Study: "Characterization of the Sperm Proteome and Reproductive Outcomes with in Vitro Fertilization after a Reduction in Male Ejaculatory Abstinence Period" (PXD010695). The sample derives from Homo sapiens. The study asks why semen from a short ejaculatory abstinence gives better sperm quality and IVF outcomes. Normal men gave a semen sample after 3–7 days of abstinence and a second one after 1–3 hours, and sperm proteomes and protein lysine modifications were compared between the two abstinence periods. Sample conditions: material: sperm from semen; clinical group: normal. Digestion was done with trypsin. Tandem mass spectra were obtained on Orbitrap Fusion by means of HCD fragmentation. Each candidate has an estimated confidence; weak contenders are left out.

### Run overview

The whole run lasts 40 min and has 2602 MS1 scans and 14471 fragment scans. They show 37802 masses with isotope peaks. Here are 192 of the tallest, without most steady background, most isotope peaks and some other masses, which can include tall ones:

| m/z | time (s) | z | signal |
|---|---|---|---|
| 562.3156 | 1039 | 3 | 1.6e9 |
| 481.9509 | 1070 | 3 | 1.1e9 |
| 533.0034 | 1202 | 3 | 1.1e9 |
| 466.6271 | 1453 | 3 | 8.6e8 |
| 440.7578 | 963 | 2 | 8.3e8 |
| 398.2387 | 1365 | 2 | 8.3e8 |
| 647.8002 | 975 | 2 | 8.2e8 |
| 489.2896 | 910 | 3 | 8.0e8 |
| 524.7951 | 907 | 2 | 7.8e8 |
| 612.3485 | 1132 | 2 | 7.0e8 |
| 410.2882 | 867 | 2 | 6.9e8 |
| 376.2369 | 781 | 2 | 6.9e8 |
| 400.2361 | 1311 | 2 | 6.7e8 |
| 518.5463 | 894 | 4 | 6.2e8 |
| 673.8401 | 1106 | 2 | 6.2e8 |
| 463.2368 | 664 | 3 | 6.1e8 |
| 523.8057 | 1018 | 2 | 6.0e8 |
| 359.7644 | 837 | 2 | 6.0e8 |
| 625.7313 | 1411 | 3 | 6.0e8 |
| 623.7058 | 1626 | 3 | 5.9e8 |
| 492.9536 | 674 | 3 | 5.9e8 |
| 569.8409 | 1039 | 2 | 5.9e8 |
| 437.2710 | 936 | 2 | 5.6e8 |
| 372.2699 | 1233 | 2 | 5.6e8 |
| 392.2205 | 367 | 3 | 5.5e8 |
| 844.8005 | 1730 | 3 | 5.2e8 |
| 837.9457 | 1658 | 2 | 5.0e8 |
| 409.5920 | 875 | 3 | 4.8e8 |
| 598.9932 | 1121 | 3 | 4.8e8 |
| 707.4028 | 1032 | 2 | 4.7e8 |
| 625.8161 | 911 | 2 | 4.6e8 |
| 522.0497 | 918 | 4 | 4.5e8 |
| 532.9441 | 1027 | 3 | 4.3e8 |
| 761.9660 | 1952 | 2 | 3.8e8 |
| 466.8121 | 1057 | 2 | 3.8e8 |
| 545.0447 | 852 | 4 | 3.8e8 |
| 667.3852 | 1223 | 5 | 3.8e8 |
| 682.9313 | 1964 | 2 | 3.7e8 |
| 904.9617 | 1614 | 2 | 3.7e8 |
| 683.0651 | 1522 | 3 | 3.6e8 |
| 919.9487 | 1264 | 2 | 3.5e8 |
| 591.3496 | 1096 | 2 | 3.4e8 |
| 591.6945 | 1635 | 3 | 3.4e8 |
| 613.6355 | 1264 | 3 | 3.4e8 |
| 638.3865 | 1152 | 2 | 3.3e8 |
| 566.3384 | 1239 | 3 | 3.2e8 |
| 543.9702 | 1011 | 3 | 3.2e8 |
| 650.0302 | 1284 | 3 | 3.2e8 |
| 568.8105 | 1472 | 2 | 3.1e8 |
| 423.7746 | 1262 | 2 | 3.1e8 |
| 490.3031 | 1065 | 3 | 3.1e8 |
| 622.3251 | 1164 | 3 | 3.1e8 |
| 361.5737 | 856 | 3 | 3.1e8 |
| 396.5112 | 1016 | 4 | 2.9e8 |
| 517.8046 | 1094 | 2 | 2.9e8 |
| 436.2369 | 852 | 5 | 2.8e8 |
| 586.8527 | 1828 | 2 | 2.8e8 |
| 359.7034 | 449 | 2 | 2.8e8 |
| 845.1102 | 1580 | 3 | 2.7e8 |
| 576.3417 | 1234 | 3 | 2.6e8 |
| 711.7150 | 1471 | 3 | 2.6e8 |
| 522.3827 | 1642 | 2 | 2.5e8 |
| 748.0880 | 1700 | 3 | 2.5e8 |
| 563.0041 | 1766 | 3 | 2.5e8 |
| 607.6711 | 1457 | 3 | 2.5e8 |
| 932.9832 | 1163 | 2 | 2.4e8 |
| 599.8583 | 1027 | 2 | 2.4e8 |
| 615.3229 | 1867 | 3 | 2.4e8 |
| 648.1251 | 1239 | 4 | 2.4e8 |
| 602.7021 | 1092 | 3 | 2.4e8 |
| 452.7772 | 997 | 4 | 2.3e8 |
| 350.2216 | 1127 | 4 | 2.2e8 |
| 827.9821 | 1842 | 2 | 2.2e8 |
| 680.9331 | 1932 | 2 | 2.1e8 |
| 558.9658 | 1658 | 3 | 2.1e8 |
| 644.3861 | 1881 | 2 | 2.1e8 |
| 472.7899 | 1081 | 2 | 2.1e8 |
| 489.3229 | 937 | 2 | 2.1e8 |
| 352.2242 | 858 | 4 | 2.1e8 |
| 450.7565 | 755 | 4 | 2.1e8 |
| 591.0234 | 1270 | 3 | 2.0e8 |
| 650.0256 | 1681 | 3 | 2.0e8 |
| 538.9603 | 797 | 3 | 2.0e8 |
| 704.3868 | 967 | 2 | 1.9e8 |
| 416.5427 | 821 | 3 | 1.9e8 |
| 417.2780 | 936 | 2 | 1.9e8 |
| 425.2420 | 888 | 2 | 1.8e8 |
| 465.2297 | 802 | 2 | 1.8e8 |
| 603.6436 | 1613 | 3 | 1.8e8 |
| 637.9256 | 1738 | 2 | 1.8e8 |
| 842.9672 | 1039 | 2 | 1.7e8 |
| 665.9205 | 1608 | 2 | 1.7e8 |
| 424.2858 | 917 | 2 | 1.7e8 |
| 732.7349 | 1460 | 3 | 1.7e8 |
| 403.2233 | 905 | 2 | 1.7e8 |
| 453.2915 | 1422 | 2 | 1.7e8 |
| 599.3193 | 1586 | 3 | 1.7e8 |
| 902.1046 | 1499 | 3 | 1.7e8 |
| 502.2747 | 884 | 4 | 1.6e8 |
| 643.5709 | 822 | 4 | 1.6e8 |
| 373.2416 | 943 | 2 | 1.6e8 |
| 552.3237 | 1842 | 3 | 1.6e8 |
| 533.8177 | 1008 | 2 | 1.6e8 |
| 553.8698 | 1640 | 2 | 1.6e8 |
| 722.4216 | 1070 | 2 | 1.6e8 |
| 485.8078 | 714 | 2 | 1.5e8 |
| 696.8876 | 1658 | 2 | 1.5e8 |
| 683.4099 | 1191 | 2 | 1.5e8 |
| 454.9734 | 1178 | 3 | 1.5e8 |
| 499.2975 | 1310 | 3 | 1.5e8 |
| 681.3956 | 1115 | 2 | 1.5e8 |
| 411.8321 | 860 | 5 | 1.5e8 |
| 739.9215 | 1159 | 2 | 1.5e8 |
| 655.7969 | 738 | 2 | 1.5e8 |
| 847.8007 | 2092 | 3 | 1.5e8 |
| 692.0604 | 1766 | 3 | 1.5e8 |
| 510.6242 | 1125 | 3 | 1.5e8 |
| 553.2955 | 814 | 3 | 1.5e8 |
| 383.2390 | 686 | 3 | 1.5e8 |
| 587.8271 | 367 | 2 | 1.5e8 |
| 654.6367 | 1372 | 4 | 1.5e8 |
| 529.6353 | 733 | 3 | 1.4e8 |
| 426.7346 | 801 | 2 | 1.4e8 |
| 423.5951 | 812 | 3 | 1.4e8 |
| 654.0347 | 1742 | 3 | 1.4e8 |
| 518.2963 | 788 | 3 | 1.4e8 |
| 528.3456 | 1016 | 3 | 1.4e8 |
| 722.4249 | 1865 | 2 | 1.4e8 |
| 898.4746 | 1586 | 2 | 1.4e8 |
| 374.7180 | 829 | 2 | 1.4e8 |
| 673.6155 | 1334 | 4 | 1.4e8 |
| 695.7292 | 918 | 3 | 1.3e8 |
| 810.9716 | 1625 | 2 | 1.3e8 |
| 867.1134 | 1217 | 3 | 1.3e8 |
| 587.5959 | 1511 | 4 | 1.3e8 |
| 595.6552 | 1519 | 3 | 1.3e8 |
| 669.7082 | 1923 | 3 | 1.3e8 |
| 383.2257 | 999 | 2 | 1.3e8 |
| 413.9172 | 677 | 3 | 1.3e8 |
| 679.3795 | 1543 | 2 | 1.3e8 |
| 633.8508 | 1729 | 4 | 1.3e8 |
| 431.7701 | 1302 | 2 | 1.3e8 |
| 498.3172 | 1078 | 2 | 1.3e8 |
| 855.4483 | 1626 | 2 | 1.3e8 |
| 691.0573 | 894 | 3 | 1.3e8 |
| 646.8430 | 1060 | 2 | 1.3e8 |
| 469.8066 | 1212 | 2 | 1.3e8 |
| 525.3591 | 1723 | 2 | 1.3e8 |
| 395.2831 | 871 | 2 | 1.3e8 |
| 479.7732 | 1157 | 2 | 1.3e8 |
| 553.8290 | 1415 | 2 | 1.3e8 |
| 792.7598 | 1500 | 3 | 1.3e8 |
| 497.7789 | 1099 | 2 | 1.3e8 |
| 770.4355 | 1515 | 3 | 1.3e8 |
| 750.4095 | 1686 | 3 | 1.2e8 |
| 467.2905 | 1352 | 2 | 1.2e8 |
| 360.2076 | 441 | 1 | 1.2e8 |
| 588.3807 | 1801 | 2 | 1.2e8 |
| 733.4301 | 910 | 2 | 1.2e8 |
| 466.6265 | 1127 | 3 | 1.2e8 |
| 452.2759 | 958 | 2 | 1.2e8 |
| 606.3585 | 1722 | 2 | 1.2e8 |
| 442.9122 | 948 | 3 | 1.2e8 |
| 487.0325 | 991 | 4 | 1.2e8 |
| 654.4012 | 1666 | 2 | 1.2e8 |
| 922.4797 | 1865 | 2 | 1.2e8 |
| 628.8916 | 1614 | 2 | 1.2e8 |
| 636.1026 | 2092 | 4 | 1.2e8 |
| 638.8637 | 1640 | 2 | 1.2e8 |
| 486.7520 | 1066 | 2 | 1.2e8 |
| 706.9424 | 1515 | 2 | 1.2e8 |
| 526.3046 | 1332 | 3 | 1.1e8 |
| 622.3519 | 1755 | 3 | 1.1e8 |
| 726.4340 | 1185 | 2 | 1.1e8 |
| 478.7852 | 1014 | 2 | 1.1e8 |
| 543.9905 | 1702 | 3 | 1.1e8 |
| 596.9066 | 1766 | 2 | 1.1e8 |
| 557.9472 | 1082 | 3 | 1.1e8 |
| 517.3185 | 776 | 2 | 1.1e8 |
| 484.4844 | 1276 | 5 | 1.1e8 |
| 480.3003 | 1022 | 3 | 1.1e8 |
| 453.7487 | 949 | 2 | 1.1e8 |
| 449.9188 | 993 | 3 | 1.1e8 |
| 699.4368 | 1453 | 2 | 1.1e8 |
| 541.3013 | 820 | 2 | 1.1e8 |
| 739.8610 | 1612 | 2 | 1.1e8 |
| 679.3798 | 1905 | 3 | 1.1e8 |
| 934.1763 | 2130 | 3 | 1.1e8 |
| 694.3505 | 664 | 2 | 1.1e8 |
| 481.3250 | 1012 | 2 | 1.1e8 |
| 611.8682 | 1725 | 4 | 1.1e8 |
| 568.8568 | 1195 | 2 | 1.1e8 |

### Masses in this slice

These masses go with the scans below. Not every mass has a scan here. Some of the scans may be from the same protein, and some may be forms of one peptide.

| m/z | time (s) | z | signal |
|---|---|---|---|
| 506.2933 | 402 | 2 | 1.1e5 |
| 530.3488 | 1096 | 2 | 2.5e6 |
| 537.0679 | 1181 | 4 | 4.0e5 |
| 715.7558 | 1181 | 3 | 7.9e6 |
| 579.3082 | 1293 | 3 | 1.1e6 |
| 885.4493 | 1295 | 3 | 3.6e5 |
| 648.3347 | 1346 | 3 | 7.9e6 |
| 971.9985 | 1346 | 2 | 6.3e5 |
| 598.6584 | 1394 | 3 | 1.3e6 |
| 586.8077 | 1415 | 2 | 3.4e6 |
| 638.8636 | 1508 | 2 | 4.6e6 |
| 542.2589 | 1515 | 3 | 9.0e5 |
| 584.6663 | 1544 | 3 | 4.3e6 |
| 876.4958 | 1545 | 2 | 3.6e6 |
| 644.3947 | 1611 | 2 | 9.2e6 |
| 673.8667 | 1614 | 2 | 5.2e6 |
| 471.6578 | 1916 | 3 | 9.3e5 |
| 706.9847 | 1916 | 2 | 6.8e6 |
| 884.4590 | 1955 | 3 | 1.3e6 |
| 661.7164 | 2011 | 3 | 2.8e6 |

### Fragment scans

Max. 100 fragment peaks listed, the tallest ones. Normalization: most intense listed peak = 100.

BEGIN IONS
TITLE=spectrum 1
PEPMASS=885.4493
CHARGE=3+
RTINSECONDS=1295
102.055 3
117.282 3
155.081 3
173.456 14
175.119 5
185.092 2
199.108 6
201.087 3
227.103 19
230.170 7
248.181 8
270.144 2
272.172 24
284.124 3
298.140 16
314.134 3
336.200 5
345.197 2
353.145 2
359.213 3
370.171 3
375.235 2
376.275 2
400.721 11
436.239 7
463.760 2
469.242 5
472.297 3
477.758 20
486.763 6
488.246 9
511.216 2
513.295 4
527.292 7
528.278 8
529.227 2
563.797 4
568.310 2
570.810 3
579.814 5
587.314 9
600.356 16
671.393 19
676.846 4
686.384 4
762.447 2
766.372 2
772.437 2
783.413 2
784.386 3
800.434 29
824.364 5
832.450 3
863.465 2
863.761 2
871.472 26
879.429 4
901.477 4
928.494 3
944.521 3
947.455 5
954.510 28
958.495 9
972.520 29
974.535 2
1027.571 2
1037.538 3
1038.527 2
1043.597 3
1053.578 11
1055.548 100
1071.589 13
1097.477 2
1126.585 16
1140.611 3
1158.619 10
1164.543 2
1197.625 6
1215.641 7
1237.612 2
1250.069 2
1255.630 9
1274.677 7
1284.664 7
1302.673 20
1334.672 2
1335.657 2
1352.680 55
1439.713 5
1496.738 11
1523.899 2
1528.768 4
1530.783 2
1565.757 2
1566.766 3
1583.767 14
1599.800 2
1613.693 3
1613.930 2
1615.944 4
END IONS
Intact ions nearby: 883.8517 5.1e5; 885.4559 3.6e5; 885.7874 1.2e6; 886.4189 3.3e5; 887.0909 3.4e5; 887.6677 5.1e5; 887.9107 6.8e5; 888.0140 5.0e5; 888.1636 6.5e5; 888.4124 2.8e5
Peptide matches:
- [+229.1629]-ELQAEATVSGSPEAPGTNVVSEPR (99%)
Source protein: UBX domain-containing protein 6 (UBXN6, Q9BZV1)
Assigned peaks:
- y(1), 175.119
- y(2), 272.172
- y(4), 488.246
- y(5), 587.314
- y(6), 686.384
- y(7)(2+), 400.721
- y(8), 901.477
- y(9), 958.495
- y(10), 1055.548
- y(10)(2+), 528.278
- y(11), 1126.585
- y(11)(2+), 563.797
- y(12), 1255.630
- y(13), 1352.680
- y(13)(2+), 676.846
- y(14), 1439.713
- y(15), 1496.738
- y(16), 1583.767
- b(1), 359.213
- b(2), 472.297
- b(3), 600.356
- b(4), 671.393
- b(5), 800.434
- b(6), 871.472
- b(7), 972.520
- b(8), 1071.589
- b(9), 1158.619
- b(10), 1215.641
- b(11), 1302.673
- b(13), 1528.768
- b(14), 1599.800
- y(10)-H2O, 1037.538
- y(10)-NH3, 1038.527
- y(12)-H2O, 1237.612
- y(13)-H2O, 1334.672
- y(13)-NH3, 1335.657
- y(16)-H2O, 1565.757
- b(5)-NH3, 783.413
- b(7)-H2O, 954.510
- b(8)-H2O, 1053.578
- b(9)-H2O, 1140.611
- b(10)-H2O, 1197.625
- b(11)-H2O, 1284.664
- a(5), 772.437
- a(7), 944.521
- a(8), 1043.597
- a(11), 1274.677
- int. PG, 155.081
- int. SP, 185.092
- int. PE-CO, 199.108
- int. AE, 201.087
- int. PE, 227.103
- int. PEA, 298.140
- int. SPE, 314.134
- int. PGTN, 370.171
- int. PGTNV, 469.242
- int. PGTNVV, 568.310
- imm E, 102.055
- tag ion, 230.170
- y(16)-H2O iso1, 1566.766

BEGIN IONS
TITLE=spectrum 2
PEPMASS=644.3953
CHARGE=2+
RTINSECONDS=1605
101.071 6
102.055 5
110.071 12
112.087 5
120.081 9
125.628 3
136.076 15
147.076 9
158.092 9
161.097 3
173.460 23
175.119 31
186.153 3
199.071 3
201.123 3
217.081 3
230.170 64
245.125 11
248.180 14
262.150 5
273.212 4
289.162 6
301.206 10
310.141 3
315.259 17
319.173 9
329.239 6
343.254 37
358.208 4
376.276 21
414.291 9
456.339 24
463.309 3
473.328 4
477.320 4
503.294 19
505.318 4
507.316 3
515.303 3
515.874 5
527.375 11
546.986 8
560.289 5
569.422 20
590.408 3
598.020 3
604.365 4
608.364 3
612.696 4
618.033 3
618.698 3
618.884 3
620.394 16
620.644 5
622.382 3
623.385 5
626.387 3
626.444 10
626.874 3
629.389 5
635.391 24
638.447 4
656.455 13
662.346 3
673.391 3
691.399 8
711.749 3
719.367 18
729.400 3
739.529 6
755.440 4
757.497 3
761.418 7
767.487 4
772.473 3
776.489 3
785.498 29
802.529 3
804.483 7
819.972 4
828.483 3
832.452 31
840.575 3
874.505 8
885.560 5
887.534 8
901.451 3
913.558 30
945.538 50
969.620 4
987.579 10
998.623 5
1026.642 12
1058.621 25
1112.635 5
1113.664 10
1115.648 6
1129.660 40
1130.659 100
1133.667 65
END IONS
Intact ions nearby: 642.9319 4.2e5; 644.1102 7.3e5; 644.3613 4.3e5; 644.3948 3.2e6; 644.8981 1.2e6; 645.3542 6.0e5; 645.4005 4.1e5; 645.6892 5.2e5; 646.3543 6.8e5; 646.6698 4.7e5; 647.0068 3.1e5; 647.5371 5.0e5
Peptide matches:
- [+229.1629]-LLLSEQLSR (99%)
Source protein: Huntingtin (HTT, P42858)
Assigned peaks:
- y(1), 175.119
- y(2), 262.150
- y(4), 503.294
- y(6), 719.367
- y(7), 832.452
- y(8), 945.538
- b(1), 343.254
- b(2), 456.339
- b(3), 569.422
- b(4), 656.455
- b(5), 785.498
- b(6), 913.558
- b(7), 1026.642
- b(8), 1113.664
- y(1)-NH3, 158.092
- y(2)-NH3, 245.125
- y(3)-NH3, 358.208
- b(4)-H2O, 638.447
- b(5)-H2O, 767.487
- a(1), 315.259
- a(5), 757.497
- a(6), 885.560
- p-H2O(2+), 635.391
- imm Q, 101.071
- imm E, 102.055
- imm R-NH3, 112.087
- tag ion, 230.170

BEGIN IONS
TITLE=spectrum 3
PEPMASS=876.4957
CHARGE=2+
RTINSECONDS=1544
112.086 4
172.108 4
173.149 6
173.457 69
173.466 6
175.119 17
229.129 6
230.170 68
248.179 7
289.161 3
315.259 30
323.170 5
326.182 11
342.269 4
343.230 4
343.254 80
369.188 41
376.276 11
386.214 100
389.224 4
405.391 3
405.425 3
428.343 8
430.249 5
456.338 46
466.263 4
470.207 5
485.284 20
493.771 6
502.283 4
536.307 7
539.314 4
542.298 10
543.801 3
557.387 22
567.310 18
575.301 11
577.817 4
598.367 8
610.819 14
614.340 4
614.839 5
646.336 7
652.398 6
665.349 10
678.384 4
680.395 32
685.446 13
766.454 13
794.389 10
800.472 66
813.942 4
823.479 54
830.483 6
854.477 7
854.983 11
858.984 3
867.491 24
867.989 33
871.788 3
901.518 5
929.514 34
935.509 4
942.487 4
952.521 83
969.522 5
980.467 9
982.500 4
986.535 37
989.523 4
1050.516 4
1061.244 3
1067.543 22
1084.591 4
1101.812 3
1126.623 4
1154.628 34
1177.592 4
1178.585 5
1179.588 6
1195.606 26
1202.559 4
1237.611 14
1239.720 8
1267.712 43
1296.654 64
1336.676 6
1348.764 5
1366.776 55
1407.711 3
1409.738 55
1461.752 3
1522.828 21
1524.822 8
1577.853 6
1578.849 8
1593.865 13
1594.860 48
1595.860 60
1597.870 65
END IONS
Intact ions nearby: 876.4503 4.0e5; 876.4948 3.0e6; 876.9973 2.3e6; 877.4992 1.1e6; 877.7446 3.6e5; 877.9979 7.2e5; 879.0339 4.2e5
Peptide matches:
- [+229.1629]-LLTQDEGPALVPGGR (99%)
Source protein: Iron-sulfur cluster assembly factor IBA57, mitochondrial (IBA57, Q5T440)
Assigned peaks:
- y(1), 175.119
- y(3), 289.161
- y(4), 386.214
- y(5), 485.284
- y(6), 598.367
- y(8), 766.454
- y(9), 823.479
- y(10), 952.521
- y(11), 1067.543
- y(12), 1195.606
- y(13), 1296.654
- y(14), 1409.738
- b(1), 343.254
- b(2), 456.338
- b(3), 557.387
- b(4), 685.446
- b(5), 800.472
- b(6), 929.514
- b(7), 986.535
- b(9), 1154.628
- b(10), 1267.712
- b(11), 1366.776
- y(4)-NH3, 369.188
- y(11)-NH3, 1050.516
- y(12)-H2O, 1177.592
- y(12)-NH3, 1178.585
- b(11)-H2O, 1348.764
- a(1), 315.259
- a(2), 428.343
- a(6), 901.518
- a(9), 1126.623
- a(10), 1239.720
- p-H2O(2+), 867.491
- p-NH3(2+), 867.989
- imm R-NH3, 112.086
- tag ion, 230.170
- y(12)-NH3 iso1, 1179.588
Likely co-fragmented peptide: [+229.1629]-EAHLPPGAM[+15.9949]AAVGLSWEEC[+57.0215]K[+229.1629]/3 at m/z 876.45, with y(1) 376.276, b(2) 430.249, y(2) 536.307, b(3) 567.310, y(3) 665.349, b(4) 680.395, y(4) 794.389, y(5) 980.467, y(8) 1237.611, y(9) 1336.676, y(10) 1407.711

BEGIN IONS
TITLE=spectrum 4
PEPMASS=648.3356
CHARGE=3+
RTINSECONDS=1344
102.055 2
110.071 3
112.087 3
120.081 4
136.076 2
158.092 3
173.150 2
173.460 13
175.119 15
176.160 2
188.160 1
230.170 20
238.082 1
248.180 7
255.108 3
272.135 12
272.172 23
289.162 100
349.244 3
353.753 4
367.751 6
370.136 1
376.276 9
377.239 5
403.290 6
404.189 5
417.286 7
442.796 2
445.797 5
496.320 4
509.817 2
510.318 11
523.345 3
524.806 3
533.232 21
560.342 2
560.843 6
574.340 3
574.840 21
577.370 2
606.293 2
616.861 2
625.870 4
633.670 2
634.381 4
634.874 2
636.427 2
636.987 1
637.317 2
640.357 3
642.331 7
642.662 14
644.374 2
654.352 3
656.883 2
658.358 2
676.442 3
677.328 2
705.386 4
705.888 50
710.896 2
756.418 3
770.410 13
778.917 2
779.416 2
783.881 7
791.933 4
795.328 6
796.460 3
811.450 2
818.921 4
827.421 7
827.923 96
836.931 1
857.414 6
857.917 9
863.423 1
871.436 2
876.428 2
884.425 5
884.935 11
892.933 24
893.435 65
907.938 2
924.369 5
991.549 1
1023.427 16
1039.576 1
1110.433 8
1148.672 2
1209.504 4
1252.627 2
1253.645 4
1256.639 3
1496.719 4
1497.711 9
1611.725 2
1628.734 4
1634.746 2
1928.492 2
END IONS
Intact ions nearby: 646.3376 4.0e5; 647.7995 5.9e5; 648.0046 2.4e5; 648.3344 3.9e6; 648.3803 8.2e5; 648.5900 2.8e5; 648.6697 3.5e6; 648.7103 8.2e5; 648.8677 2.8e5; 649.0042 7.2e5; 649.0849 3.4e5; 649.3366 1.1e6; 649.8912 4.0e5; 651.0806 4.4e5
Peptide matches:
- [+229.1629]-FK[+229.1629]VGEEFDEDNR (99%)
Source protein: Retinoid-binding protein 7 (RBP7, Q96R05)
Assigned peaks:
- y(1), 175.119
- y(2), 289.162
- y(3), 404.189
- y(4), 533.232
- y(6), 795.328
- y(7), 924.369
- y(9), 1110.433
- y(10), 1209.504
- y(11)(2+), 783.881
- b(1), 377.239
- b(2)(2+), 367.751
- b(3)(2+), 417.286
- b(4)(2+), 445.797
- b(5)(2+), 510.318
- b(6), 1148.672
- b(6)(2+), 574.840
- b(8)(2+), 705.888
- b(9)(2+), 770.410
- b(10)(2+), 827.923
- b(11)(2+), 884.935
- y(1)-NH3, 158.092
- y(2)-NH3, 272.135
- b(10)-H2O(2+), 818.921
- b(11)-NH3(2+), 876.428
- a(1), 349.244
- p-H2O(3+), 642.331
- p-NH3(3+), 642.662
- imm E, 102.055
- imm R-NH3, 112.087
- imm F, 120.081
- tag ion, 230.170

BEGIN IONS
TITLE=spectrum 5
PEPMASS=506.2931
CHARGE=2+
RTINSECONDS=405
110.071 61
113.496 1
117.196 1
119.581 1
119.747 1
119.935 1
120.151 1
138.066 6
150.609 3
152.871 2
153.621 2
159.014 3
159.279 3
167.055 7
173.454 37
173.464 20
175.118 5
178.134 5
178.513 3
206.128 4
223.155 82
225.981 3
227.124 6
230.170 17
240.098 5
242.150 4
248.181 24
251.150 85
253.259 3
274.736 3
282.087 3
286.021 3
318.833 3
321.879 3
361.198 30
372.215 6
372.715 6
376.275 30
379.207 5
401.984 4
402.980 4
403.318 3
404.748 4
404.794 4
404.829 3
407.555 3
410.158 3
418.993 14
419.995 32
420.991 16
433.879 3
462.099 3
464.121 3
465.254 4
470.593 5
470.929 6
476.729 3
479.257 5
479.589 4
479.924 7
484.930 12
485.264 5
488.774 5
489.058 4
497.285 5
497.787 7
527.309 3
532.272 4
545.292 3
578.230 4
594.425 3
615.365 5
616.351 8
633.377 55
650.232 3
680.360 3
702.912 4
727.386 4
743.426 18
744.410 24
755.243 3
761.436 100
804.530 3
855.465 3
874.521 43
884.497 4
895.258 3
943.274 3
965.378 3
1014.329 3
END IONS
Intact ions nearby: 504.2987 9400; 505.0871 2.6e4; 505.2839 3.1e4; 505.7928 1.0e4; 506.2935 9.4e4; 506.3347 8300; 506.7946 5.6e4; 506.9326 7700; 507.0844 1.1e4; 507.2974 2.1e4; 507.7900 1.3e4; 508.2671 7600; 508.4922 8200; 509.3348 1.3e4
Peptide matches: unassigned

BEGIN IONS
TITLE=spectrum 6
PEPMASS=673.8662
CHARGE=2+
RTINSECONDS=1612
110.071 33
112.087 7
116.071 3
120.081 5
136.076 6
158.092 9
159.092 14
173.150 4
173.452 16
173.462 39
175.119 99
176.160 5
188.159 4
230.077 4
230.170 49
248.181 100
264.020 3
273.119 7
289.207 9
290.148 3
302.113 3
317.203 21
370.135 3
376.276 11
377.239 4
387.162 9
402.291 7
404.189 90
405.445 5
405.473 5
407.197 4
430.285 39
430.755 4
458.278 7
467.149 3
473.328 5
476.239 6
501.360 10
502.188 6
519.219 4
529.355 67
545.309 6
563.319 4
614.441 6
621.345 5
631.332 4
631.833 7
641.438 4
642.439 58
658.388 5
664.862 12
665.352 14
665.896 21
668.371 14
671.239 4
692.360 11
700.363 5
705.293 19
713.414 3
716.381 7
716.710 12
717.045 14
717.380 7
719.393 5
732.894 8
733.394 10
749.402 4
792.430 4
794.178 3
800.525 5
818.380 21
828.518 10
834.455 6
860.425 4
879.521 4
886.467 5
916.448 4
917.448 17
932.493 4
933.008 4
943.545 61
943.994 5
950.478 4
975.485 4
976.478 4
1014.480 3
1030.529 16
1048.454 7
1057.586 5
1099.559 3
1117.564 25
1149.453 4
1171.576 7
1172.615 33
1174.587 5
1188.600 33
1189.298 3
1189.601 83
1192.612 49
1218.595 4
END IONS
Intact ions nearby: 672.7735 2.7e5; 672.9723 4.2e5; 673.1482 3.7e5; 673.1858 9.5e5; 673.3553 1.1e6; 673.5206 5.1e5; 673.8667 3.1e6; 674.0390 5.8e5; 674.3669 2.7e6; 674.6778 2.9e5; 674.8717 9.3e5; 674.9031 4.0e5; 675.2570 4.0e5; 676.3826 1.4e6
Peptide matches:
- [+229.1629]-SLVIWDNDR (99%)
Source protein: Retinoid-binding protein 7 (RBP7, Q96R05)
Assigned peaks:
- y(1), 175.119
- y(2), 290.148
- y(3), 404.189
- y(4), 519.219
- y(5), 705.293
- y(6), 818.380
- y(7), 917.448
- y(8), 1030.529
- b(1), 317.203
- b(2), 430.285
- b(3), 529.355
- b(4), 642.439
- b(5), 828.518
- b(6), 943.545
- b(7), 1057.586
- b(8), 1172.615
- y(1)-NH3, 158.092
- y(2)-NH3, 273.119
- y(3)-NH3, 387.162
- y(4)-NH3, 502.188
- a(1), 289.207
- a(2), 402.291
- a(3), 501.360
- a(4), 614.441
- a(5), 800.525
- p-H2O(2+), 664.862
- p-NH3(2+), 665.352
- int. DN, 230.077
- int. WD, 302.113
- imm R-NH3, 112.087
- imm W, 159.092
- tag ion, 230.170

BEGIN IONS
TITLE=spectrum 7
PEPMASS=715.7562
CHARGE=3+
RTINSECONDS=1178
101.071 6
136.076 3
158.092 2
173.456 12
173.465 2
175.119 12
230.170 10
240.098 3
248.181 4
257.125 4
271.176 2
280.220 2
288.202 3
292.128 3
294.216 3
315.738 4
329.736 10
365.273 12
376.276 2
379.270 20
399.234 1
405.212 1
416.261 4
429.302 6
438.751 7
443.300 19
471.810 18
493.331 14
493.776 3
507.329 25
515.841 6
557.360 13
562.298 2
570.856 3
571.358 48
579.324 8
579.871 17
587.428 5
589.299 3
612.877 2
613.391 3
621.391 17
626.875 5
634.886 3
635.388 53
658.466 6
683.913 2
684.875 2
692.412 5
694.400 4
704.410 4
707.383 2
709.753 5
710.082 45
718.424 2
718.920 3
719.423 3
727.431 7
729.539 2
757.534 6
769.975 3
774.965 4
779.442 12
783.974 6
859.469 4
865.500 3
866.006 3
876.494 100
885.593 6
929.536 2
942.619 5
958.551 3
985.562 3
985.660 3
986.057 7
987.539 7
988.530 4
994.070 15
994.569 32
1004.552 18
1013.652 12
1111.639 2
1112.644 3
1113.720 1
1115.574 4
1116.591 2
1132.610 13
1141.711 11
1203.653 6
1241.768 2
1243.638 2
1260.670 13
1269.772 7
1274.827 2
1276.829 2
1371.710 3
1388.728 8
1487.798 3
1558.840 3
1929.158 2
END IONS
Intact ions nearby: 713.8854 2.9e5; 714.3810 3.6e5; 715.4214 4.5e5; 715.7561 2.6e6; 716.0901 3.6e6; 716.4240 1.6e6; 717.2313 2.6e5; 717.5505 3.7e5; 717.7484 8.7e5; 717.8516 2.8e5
Peptide matches:
- [+229.1629]-K[+229.1629]AVQGAQQPSLYQIR (99%)
Source protein: Protein flightless-1 homolog (FLII, Q13045)
Assigned peaks:
- y(1), 175.119
- y(2), 288.202
- y(3), 416.261
- y(4), 579.324
- y(5), 692.412
- y(6), 779.442
- y(7), 876.494
- y(7)(2+), 438.751
- y(8), 1004.552
- y(9), 1132.610
- y(10), 1203.653
- y(11), 1260.670
- y(12), 1388.728
- y(13), 1487.798
- y(14), 1558.840
- b(1), 587.428
- b(1)(2+), 294.216
- b(2), 658.466
- b(2)(2+), 329.736
- b(3), 757.534
- b(3)(2+), 379.270
- b(4), 885.593
- b(4)(2+), 443.300
- b(5), 942.619
- b(5)(2+), 471.810
- b(6), 1013.652
- b(6)(2+), 507.329
- b(7), 1141.711
- b(7)(2+), 571.358
- b(8), 1269.772
- b(8)(2+), 635.388
- b(9)(2+), 683.913
- b(10)(2+), 727.431
- b(11)(2+), 783.974
- b(12)(2+), 865.500
- b(13)(2+), 929.536
- y(1)-NH3, 158.092
- y(2)-NH3, 271.176
- y(3)-NH3, 399.234
- y(4)-NH3, 562.298
- y(7)-NH3, 859.469
- y(8)-H2O(2+), 493.776
- y(11)-NH3, 1243.638
- y(12)-NH3, 1371.710
- b(8)-NH3(2+), 626.875
- b(10)-H2O(2+), 718.424
- b(10)-NH3(2+), 718.920
- b(11)-H2O(2+), 774.965
- a(3), 729.539
- a(6), 985.660
- a(7), 1113.720
- a(8), 1241.768
- p-H2O(3+), 709.753
- p-NH3(3+), 710.082
- int. QQ, 257.125
- int. YQ, 292.128
- int. LYQ, 405.212
- int. PSLYQ, 589.299
- imm Q, 101.071
- imm Y, 136.076
- tag ion, 230.170
- b(10)-NH3(2+) iso1, 719.423
- b(12)(2+) iso1, 866.006

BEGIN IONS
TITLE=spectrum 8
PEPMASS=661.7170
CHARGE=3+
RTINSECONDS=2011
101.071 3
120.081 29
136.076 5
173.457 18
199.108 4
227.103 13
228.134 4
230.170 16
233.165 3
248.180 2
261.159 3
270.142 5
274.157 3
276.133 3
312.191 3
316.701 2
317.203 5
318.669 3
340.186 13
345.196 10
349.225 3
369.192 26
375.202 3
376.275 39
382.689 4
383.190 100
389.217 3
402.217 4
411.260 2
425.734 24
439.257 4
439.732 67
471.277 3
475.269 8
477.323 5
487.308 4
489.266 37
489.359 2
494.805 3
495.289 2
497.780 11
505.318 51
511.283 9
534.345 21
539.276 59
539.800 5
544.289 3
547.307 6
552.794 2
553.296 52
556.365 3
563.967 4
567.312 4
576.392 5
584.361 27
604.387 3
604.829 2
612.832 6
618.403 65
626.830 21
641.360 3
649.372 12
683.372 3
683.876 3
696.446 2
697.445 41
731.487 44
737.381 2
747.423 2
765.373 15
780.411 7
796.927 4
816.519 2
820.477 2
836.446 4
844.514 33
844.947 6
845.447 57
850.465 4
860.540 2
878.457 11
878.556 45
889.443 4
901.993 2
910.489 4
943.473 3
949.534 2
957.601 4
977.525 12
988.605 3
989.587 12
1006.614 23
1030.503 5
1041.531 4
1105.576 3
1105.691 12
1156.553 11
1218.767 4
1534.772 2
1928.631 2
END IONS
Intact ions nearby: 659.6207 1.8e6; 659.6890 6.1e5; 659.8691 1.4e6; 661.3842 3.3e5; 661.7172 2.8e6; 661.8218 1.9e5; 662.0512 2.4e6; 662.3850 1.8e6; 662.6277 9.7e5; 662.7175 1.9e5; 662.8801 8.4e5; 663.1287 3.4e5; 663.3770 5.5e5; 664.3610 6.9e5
Peptide matches:
- [+229.1629]-N[+0.9840]GHPEIVQFLLEK[+229.1629] (99%)
Source protein: NAD-capped RNA hydrolase NUDT12 (NUDT12, Q9BQG2)
Assigned peaks:
- y(1), 376.275
- y(2), 505.318
- y(3), 618.403
- y(4), 731.487
- y(5), 878.556
- y(6), 1006.614
- y(7), 1105.691
- y(8), 1218.767
- b(1), 345.196
- b(2), 402.217
- b(3), 539.276
- b(3)(2+), 270.142
- b(4)(2+), 318.669
- b(5), 765.373
- b(5)(2+), 383.190
- b(6), 878.457
- b(6)(2+), 439.732
- b(7), 977.525
- b(7)(2+), 489.266
- b(8), 1105.576
- b(8)(2+), 553.296
- b(9)(2+), 626.830
- b(10)(2+), 683.372
- y(2)-H2O, 487.308
- y(5)-H2O, 860.540
- y(6)-H2O, 988.605
- y(6)-NH3, 989.587
- y(6)-H2O(2+), 494.805
- b(8)-H2O(2+), 544.289
- a(1), 317.203
- a(3), 511.283
- a(5), 737.381
- a(6), 850.465
- a(7), 949.534
- int. PE-CO, 199.108
- int. PE, 227.103
- int. VQ, 228.134
- int. FL-CO, 233.165
- int. FL, 261.159
- int. QF, 276.133
- int. PEI, 340.186
- int. VQF, 375.202
- int. QFL, 389.217
- int. PEIV, 439.257
- int. PEIVQ, 567.312
- imm Q, 101.071
- imm F, 120.081
- tag ion, 230.170
- b(10)(2+) iso1, 683.876

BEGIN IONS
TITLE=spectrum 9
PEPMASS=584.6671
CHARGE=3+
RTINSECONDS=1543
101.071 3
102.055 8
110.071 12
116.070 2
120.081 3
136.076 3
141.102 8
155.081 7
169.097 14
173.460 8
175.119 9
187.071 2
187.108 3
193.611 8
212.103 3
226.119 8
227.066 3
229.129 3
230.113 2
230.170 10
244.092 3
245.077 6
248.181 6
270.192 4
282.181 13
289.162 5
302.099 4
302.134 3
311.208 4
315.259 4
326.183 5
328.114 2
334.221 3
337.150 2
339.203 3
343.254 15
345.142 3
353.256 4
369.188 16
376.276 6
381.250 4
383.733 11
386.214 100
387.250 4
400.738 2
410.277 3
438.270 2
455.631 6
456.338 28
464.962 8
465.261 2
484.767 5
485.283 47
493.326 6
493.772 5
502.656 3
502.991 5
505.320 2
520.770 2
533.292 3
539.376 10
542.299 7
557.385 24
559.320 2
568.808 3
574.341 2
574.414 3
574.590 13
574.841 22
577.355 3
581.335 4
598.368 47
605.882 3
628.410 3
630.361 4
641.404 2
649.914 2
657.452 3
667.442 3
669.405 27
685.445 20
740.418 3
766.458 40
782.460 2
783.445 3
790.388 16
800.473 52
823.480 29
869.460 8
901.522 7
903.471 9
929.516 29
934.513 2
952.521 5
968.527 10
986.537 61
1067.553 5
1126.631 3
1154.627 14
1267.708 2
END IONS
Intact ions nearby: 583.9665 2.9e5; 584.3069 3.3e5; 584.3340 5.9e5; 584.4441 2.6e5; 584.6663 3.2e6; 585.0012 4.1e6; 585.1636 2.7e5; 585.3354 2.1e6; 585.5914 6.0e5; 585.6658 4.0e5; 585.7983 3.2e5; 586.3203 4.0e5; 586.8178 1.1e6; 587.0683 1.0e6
Same neutral mass as scan 3, in a different charge state and at about the same time. Shared peaks include that scan's y(3), y(4), y(5), y(6), y(8), y(9), y(10) and y(11).
Peptide matches:
- [+229.1629]-LLTQDEGPALVPGGR (99%)
Source protein: Iron-sulfur cluster assembly factor IBA57, mitochondrial (IBA57, Q5T440)
Assigned peaks:
- y(1), 175.119
- y(3), 289.162
- y(4), 386.214
- y(4)(2+), 193.611
- y(5), 485.283
- y(6), 598.368
- y(7), 669.405
- y(8), 766.458
- y(8)(2+), 383.733
- y(9), 823.480
- y(10), 952.521
- y(11), 1067.553
- b(1), 343.254
- b(2), 456.338
- b(3), 557.385
- b(4), 685.445
- b(5), 800.473
- b(6), 929.516
- b(7), 986.537
- b(9), 1154.627
- b(10), 1267.708
- y(4)-NH3, 369.188
- y(10)-H2O, 934.513
- b(3)-H2O, 539.376
- b(5)-H2O, 782.460
- b(5)-NH3, 783.445
- b(7)-H2O, 968.527
- a(1), 315.259
- a(4), 657.452
- a(6), 901.522
- a(9), 1126.631
- int. PA-CO, 141.102
- int. GP, 155.081
- int. PA, 169.097
- int. EG, 187.071
- int. PGG, 212.103
- int. GPA, 226.119
- int. DE-H2O, 227.066
- int. TQ, 230.113
- int. QD, 244.092
- int. DE, 245.077
- int. PAL, 282.181
- int. DEG, 302.099
- int. GPAL, 339.203
- int. TQD, 345.142
- int. PALV, 381.250
- imm Q, 101.071
- imm E, 102.055
- tag ion, 230.170

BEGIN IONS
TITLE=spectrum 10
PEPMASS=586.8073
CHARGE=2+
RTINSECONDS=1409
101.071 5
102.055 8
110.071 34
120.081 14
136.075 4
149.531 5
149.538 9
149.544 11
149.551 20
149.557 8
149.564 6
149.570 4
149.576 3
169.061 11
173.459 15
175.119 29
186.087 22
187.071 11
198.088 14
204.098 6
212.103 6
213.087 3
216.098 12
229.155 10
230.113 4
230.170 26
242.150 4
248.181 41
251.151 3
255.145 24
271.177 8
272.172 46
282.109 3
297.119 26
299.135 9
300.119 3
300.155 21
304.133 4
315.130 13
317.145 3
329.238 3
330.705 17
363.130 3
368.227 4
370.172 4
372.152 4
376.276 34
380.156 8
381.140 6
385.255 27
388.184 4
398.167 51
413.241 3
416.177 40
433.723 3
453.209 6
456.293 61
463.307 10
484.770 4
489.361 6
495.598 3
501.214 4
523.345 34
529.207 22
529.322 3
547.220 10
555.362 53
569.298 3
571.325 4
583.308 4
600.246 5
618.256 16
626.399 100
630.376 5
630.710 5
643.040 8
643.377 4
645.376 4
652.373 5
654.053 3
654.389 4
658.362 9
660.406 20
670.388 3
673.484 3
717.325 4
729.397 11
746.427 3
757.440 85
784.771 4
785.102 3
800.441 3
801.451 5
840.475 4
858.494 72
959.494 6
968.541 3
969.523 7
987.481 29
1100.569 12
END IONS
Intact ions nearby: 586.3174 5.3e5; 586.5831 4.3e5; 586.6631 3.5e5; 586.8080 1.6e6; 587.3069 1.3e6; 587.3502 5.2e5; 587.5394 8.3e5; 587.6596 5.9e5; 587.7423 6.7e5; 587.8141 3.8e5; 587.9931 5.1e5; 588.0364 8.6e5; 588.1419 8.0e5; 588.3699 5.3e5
Peptide matches:
- [+42.0106]-GSQTMAVALPR (99%)
Source protein: RIB43A-like with coiled-coils protein 2 (RIBC2, Q9H4K1)
Assigned peaks:
- y(1), 175.119
- y(2), 272.172
- y(3), 385.255
- y(4), 456.293
- y(5), 555.362
- y(6), 626.399
- y(7), 757.440
- y(8), 858.494
- b(2), 187.071
- b(3), 315.130
- b(4), 416.177
- b(5), 547.220
- b(6), 618.256
- b(7), 717.325
- y(2)-NH3, 255.145
- y(3)-NH3, 368.227
- y(8)-H2O, 840.475
- y(9)-H2O, 968.541
- y(9)-NH3, 969.523
- y(9)-H2O(2+), 484.770
- b(2)-H2O, 169.061
- b(3)-H2O, 297.119
- b(4)-H2O, 398.167
- b(5)-H2O, 529.207
- b(6)-H2O, 600.246
- a(4), 388.184
- int. SQ-H2O, 198.088
- int. QT-H2O, 212.103
- int. SQ, 216.098
- int. QT, 230.113
- int. AVA, 242.150
- int. SQT-H2O, 299.135
- int. TMA, 304.133
- int. SQT, 317.145
- imm Q, 101.071

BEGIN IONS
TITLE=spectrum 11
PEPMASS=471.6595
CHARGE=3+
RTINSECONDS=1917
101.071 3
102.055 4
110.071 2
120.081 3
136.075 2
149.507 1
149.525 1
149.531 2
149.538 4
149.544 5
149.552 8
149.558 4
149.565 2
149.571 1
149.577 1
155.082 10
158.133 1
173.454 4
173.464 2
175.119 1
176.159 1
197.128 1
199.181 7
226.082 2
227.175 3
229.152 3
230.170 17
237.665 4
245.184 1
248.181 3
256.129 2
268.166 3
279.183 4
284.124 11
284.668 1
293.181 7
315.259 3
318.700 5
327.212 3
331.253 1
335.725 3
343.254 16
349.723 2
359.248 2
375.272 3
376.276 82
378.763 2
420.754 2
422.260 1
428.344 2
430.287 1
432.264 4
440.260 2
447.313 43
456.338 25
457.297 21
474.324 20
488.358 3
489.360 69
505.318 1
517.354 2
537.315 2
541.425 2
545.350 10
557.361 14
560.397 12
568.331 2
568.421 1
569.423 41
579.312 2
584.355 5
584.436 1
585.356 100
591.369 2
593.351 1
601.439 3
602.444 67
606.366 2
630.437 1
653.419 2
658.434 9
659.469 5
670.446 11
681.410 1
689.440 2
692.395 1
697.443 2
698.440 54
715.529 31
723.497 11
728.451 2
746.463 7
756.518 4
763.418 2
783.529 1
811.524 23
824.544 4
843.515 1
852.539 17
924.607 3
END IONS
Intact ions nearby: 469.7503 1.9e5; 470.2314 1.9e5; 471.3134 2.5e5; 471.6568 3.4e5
Peptide matches:
- [+229.1629]-INQIILLK[+229.1629] (99%)
Source protein: Cilia- and flagella-associated protein 43 (CFAP43, Q8NDM7)
Assigned peaks:
- y(1), 376.276
- y(2), 489.360
- y(2)(2+), 245.184
- y(3), 602.444
- y(4), 715.529
- b(1), 343.254
- b(2), 457.297
- b(3), 585.356
- b(4), 698.440
- b(5), 811.524
- b(6), 924.607
- y(1)-NH3, 359.248
- y(3)-H2O, 584.436
- b(3)-NH3, 568.331
- b(4)-NH3, 681.410
- a(1), 315.259
- a(3), 557.361
- a(4), 670.446
- a(5), 783.529
- int. II-CO, 199.181
- int. II, 227.175
- imm Q, 101.071
- tag ion, 230.170

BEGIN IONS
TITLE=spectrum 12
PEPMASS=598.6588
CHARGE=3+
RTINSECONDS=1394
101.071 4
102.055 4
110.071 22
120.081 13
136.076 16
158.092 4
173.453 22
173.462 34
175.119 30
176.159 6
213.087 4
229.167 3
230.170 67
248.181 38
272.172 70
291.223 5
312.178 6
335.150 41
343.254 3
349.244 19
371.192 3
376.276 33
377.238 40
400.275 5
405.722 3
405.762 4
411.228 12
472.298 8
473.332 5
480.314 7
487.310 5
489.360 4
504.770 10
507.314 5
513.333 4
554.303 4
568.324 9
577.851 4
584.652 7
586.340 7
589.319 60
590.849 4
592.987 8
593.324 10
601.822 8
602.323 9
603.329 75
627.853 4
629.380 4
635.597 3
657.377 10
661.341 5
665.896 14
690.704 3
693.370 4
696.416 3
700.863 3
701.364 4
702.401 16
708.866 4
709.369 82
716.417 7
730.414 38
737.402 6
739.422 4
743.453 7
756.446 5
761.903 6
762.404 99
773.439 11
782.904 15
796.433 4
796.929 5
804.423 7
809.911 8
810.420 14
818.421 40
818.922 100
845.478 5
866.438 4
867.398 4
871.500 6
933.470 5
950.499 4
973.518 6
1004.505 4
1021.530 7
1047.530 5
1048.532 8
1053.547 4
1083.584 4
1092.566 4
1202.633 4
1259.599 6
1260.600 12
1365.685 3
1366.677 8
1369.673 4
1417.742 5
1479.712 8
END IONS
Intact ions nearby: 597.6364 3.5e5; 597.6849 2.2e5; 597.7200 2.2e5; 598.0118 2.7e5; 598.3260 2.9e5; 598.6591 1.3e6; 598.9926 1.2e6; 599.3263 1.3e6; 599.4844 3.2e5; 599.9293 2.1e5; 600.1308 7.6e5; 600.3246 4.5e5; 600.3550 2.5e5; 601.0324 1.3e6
Peptide matches:
- [+229.1629]-FPDLAAEK[+229.1629]EC[+57.0215]R (99%)
Source protein: Coiled-coil domain-containing protein 25 (CCDC25, Q86WR0)
Assigned peaks:
- y(1), 175.119
- y(2), 335.150
- y(4)(2+), 411.228
- y(5), 950.499
- y(6), 1021.530
- y(7), 1092.566
- y(8)(2+), 603.329
- y(10), 1417.742
- y(10)(2+), 709.369
- b(1), 377.238
- b(3), 589.319
- b(4), 702.401
- b(5), 773.439
- b(7), 973.518
- b(8)(2+), 665.896
- b(9)(2+), 730.414
- y(1)-NH3, 158.092
- y(4)-NH3, 804.423
- y(5)-NH3, 933.470
- y(6)-NH3, 1004.505
- b(8)-NH3(2+), 657.377
- a(1), 349.244
- p-NH3(3+), 592.987
- int. DLAA, 371.192
- int. AAEK[+229.1629], 629.380
- imm E, 102.055
- imm F, 120.081
- tag ion, 230.170
- p-NH3(3+) iso1, 593.324

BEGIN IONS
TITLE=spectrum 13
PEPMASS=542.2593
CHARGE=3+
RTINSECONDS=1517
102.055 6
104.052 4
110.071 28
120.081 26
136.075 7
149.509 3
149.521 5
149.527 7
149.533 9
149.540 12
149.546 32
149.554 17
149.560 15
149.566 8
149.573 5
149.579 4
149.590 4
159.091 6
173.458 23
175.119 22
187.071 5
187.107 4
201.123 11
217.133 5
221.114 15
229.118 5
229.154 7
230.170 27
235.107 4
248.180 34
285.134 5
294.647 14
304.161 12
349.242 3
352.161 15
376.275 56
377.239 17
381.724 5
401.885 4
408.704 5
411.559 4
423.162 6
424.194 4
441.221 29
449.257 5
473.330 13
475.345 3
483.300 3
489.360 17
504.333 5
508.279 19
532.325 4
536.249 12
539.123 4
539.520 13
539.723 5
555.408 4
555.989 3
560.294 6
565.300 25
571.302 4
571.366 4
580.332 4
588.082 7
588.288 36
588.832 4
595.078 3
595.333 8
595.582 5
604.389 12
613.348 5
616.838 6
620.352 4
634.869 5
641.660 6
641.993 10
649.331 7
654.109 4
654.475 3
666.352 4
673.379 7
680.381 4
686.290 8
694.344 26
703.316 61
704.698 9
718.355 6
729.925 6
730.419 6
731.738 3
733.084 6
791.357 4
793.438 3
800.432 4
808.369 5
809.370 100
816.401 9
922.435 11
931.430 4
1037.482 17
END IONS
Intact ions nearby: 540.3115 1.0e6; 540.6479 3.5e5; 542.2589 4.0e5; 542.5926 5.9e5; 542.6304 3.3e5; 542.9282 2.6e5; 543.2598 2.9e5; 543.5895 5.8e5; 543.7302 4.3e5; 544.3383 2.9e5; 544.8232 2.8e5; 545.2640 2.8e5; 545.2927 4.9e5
Peptide matches:
- [+229.1629]-FMGEDLN[+0.9840]FHER (99%)
Source protein: RIB43A-like with coiled-coils protein 2 (RIBC2, Q9H4K1)
Assigned peaks:
- y(1), 175.119
- y(2), 304.161
- y(3), 441.221
- y(3)(2+), 221.114
- y(4), 588.288
- y(4)(2+), 294.647
- y(5), 703.316
- y(5)(2+), 352.161
- y(6), 816.401
- y(6)(2+), 408.704
- y(7), 931.430
- b(1), 377.239
- b(2), 508.279
- b(3), 565.300
- b(4), 694.344
- b(5), 809.370
- b(7), 1037.482
- y(3)-NH3, 424.194
- y(5)-NH3, 686.290
- b(5)-H2O, 791.357
- a(1), 349.242
- a(4), 666.352
- int. GE, 187.071
- int. DL-CO, 201.123
- int. DL, 229.118
- int. FH, 285.134
- imm E, 102.055
- imm M, 104.052
- imm H, 110.071
- imm F, 120.081
- tag ion, 230.170

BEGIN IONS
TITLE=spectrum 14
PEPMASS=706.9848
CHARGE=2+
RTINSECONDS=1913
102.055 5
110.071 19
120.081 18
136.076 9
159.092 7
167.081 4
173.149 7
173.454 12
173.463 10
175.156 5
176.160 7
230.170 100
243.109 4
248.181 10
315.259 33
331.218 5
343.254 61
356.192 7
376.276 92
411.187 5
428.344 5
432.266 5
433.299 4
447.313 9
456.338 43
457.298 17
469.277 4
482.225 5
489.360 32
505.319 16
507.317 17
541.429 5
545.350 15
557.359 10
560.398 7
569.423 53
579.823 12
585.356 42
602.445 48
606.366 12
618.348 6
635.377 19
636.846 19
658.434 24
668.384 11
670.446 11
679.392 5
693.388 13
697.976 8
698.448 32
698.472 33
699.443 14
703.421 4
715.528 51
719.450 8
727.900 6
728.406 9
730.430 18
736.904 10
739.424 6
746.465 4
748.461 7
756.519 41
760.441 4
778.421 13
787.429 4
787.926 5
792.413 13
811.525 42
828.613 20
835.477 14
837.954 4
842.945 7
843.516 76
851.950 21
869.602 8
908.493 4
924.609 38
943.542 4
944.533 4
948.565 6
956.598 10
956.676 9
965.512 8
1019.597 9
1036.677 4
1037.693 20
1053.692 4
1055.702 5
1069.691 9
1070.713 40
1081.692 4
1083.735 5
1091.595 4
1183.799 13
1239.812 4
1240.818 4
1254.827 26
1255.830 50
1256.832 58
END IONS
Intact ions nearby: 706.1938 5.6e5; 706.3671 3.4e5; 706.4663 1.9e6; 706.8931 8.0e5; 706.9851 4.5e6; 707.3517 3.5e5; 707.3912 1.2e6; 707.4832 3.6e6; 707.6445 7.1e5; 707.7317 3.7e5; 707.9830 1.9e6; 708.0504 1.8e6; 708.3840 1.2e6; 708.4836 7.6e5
The same neutral mass as scan 11, in a different charge state and at about the same time. The peaks in common include scan 11's b(2), b(3), b(5), b(6), y(1), y(2), y(3) and y(4).
Peptide matches:
- [+229.1629]-INQIILLK[+229.1629] (99%)
Source protein: Cilia- and flagella-associated protein 43 (CFAP43, Q8NDM7)
Assigned peaks:
- y(1), 376.276
- y(2), 489.360
- y(3), 602.445
- y(4), 715.528
- y(5), 828.613
- y(6), 956.676
- y(7), 1070.713
- b(1), 343.254
- b(2), 457.298
- b(3), 585.356
- b(5), 811.525
- b(6), 924.609
- b(7), 1037.693
- y(7)-NH3, 1053.692
- a(1), 315.259
- a(3), 557.359
- p-H2O(2+), 697.976
- p-NH3(2+), 698.472
- int. NQI, 356.192
- int. NQII, 469.277
- tag ion, 230.170

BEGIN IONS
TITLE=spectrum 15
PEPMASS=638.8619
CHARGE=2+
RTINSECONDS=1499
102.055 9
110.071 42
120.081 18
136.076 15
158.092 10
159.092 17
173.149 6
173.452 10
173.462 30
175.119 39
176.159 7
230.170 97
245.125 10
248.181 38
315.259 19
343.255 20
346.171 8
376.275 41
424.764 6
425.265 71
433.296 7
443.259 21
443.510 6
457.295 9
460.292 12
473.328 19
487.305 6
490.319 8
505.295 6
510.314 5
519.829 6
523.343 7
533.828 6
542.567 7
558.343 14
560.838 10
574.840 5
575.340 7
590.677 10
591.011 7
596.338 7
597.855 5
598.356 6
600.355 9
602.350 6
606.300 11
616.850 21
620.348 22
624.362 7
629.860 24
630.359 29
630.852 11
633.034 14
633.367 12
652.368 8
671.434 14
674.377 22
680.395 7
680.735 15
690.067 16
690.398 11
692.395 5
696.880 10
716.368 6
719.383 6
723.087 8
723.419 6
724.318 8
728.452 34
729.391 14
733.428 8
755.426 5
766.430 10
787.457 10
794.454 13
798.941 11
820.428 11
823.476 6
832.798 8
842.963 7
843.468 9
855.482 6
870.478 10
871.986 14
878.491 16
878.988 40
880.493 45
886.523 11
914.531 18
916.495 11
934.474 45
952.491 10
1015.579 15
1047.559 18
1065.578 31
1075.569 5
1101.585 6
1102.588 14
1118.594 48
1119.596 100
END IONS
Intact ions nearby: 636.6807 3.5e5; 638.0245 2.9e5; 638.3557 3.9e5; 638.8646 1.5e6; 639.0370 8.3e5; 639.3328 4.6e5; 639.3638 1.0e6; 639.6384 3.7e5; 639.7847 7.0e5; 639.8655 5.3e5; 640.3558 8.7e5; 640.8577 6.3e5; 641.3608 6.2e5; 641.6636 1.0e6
Peptide matches:
- [+229.1629]-INTLGWTSR (99%)
Source protein: Huntingtin (HTT, P42858)
Assigned peaks:
- y(1), 175.119
- y(5), 606.300
- y(6), 719.383
- y(7), 820.428
- y(8), 934.474
- b(1), 343.255
- b(2), 457.295
- b(3), 558.343
- b(4), 671.434
- b(5), 728.452
- b(6), 914.531
- b(7), 1015.579
- y(1)-NH3, 158.092
- y(2)-NH3, 245.125
- y(3)-NH3, 346.171
- a(1), 315.259
- p-H2O(2+), 629.860
- imm W, 159.092
- tag ion, 230.170
- p-H2O(2+) iso1, 630.359

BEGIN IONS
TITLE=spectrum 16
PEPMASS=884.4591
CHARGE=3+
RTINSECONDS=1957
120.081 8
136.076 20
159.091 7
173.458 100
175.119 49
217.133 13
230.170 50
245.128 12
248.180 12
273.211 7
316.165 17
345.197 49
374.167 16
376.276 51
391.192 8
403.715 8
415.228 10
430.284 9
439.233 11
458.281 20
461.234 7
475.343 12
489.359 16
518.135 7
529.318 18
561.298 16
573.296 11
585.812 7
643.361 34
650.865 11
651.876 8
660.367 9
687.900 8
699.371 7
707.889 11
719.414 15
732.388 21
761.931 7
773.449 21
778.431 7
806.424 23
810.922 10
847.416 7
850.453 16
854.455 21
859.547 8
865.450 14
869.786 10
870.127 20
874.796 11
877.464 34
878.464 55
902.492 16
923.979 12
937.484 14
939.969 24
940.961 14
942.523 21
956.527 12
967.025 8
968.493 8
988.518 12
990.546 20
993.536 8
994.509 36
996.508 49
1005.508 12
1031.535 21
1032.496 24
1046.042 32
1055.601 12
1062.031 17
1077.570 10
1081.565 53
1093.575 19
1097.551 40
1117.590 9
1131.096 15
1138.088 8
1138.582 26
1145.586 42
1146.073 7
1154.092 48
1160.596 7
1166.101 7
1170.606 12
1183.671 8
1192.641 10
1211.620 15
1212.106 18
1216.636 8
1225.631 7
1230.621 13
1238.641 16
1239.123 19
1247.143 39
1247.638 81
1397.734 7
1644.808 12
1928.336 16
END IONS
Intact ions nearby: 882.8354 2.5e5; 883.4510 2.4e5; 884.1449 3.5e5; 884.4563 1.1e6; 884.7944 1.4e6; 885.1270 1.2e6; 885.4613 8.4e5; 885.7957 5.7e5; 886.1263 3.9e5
Peptide matches:
- [+229.1629]-DIANYALSC[+57.0215]NLREELVAVSER (99%)
Source protein: Cilia- and flagella-associated protein 43 (CFAP43, Q8NDM7)
Assigned peaks:
- y(1), 175.119
- y(3), 391.192
- y(5), 561.298
- y(6), 660.367
- y(7), 773.449
- y(8), 902.492
- y(9), 1031.535
- y(11)(2+), 650.865
- y(12)(2+), 707.889
- y(18)(2+), 1062.031
- y(19)(2+), 1097.551
- y(20)(2+), 1154.092
- b(1), 345.197
- b(2), 458.281
- b(3), 529.318
- b(4), 643.361
- b(5), 806.424
- b(6), 877.464
- b(7), 990.546
- b(8), 1077.570
- b(12)(2+), 810.922
- b(14)(2+), 939.969
- b(15)(2+), 996.508
- b(16)(2+), 1046.042
- b(17)(2+), 1081.565
- b(18)(2+), 1131.096
- b(20)(2+), 1239.123
- y(3)-NH3, 374.167
- y(10)-NH3, 1170.606
- y(10)-NH3(2+), 585.812
- y(12)-NH3, 1397.734
- y(12)-NH3(2+), 699.371
- y(14)-NH3, 1644.808
- y(20)-NH3(2+), 1145.586
- b(19)-NH3(2+), 1166.101
- b(20)-NH3(2+), 1230.621
- a(2), 430.284
- a(5), 778.431
- p-H2O(3+), 878.464
- imm Y, 136.076
- tag ion, 230.170

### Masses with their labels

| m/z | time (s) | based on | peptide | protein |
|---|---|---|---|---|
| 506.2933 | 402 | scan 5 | unlabelled | - |
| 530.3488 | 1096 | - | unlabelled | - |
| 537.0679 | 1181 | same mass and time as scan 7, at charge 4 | [+229.1629]-K[+229.1629]AVQGAQQPSLYQIR | FLII |
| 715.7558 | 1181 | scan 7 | [+229.1629]-K[+229.1629]AVQGAQQPSLYQIR | FLII |
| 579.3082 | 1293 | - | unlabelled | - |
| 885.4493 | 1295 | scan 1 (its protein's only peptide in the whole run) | [+229.1629]-ELQAEATVSGSPEAPGTNVVSEPR | UBXN6 (rests on one peptide) |
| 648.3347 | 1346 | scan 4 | [+229.1629]-FK[+229.1629]VGEEFDEDNR | RBP7 |
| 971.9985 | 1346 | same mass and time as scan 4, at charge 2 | [+229.1629]-FK[+229.1629]VGEEFDEDNR | RBP7 |
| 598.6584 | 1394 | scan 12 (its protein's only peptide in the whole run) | [+229.1629]-FPDLAAEK[+229.1629]EC[+57.0215]R | CCDC25 (rests on one peptide) |
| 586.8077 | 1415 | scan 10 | [+42.0106]-GSQTMAVALPR | RIBC2 |
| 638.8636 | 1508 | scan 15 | [+229.1629]-INTLGWTSR | HTT |
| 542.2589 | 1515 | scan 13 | [+229.1629]-FMGEDLN[+0.9840]FHER | RIBC2 |
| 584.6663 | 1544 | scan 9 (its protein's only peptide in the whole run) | [+229.1629]-LLTQDEGPALVPGGR | IBA57 (rests on one peptide) |
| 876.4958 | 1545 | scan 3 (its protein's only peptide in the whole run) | [+229.1629]-LLTQDEGPALVPGGR | IBA57 (rests on one peptide) |
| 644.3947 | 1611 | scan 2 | [+229.1629]-LLLSEQLSR | HTT |
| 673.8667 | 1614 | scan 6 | [+229.1629]-SLVIWDNDR | RBP7 |
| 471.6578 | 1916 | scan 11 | [+229.1629]-INQIILLK[+229.1629] | CFAP43 |
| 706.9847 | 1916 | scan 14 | [+229.1629]-INQIILLK[+229.1629] | CFAP43 |
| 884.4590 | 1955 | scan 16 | [+229.1629]-DIANYALSC[+57.0215]NLREELVAVSER | CFAP43 |
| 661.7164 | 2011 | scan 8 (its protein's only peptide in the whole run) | [+229.1629]-N[+0.9840]GHPEIVQFLLEK[+229.1629] | NUDT12 (rests on one peptide) |

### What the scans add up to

- Scans 2 and 15: 2 peptides of Huntingtin (HTT, P42858). These scans cover residues 2453-2461 and 2885-2893 of its 3142 residues.
- Scans 4 and 6: 2 peptides of Retinoid-binding protein 7 (RBP7, Q96R05). These scans cover residues 65-76 and 85-93 of its 134 residues.
- Scans 10 and 13: 2 peptides of RIB43A-like with coiled-coils protein 2 (RIBC2, Q9H4K1). These scans cover residues 2-12 and 146-156 of its 382 residues.
- Scans 11, 14 and 16: 2 peptides of Cilia- and flagella-associated protein 43 (CFAP43, Q8NDM7). These scans cover residues 1006-1013 and 1583-1603 of its 1665 residues.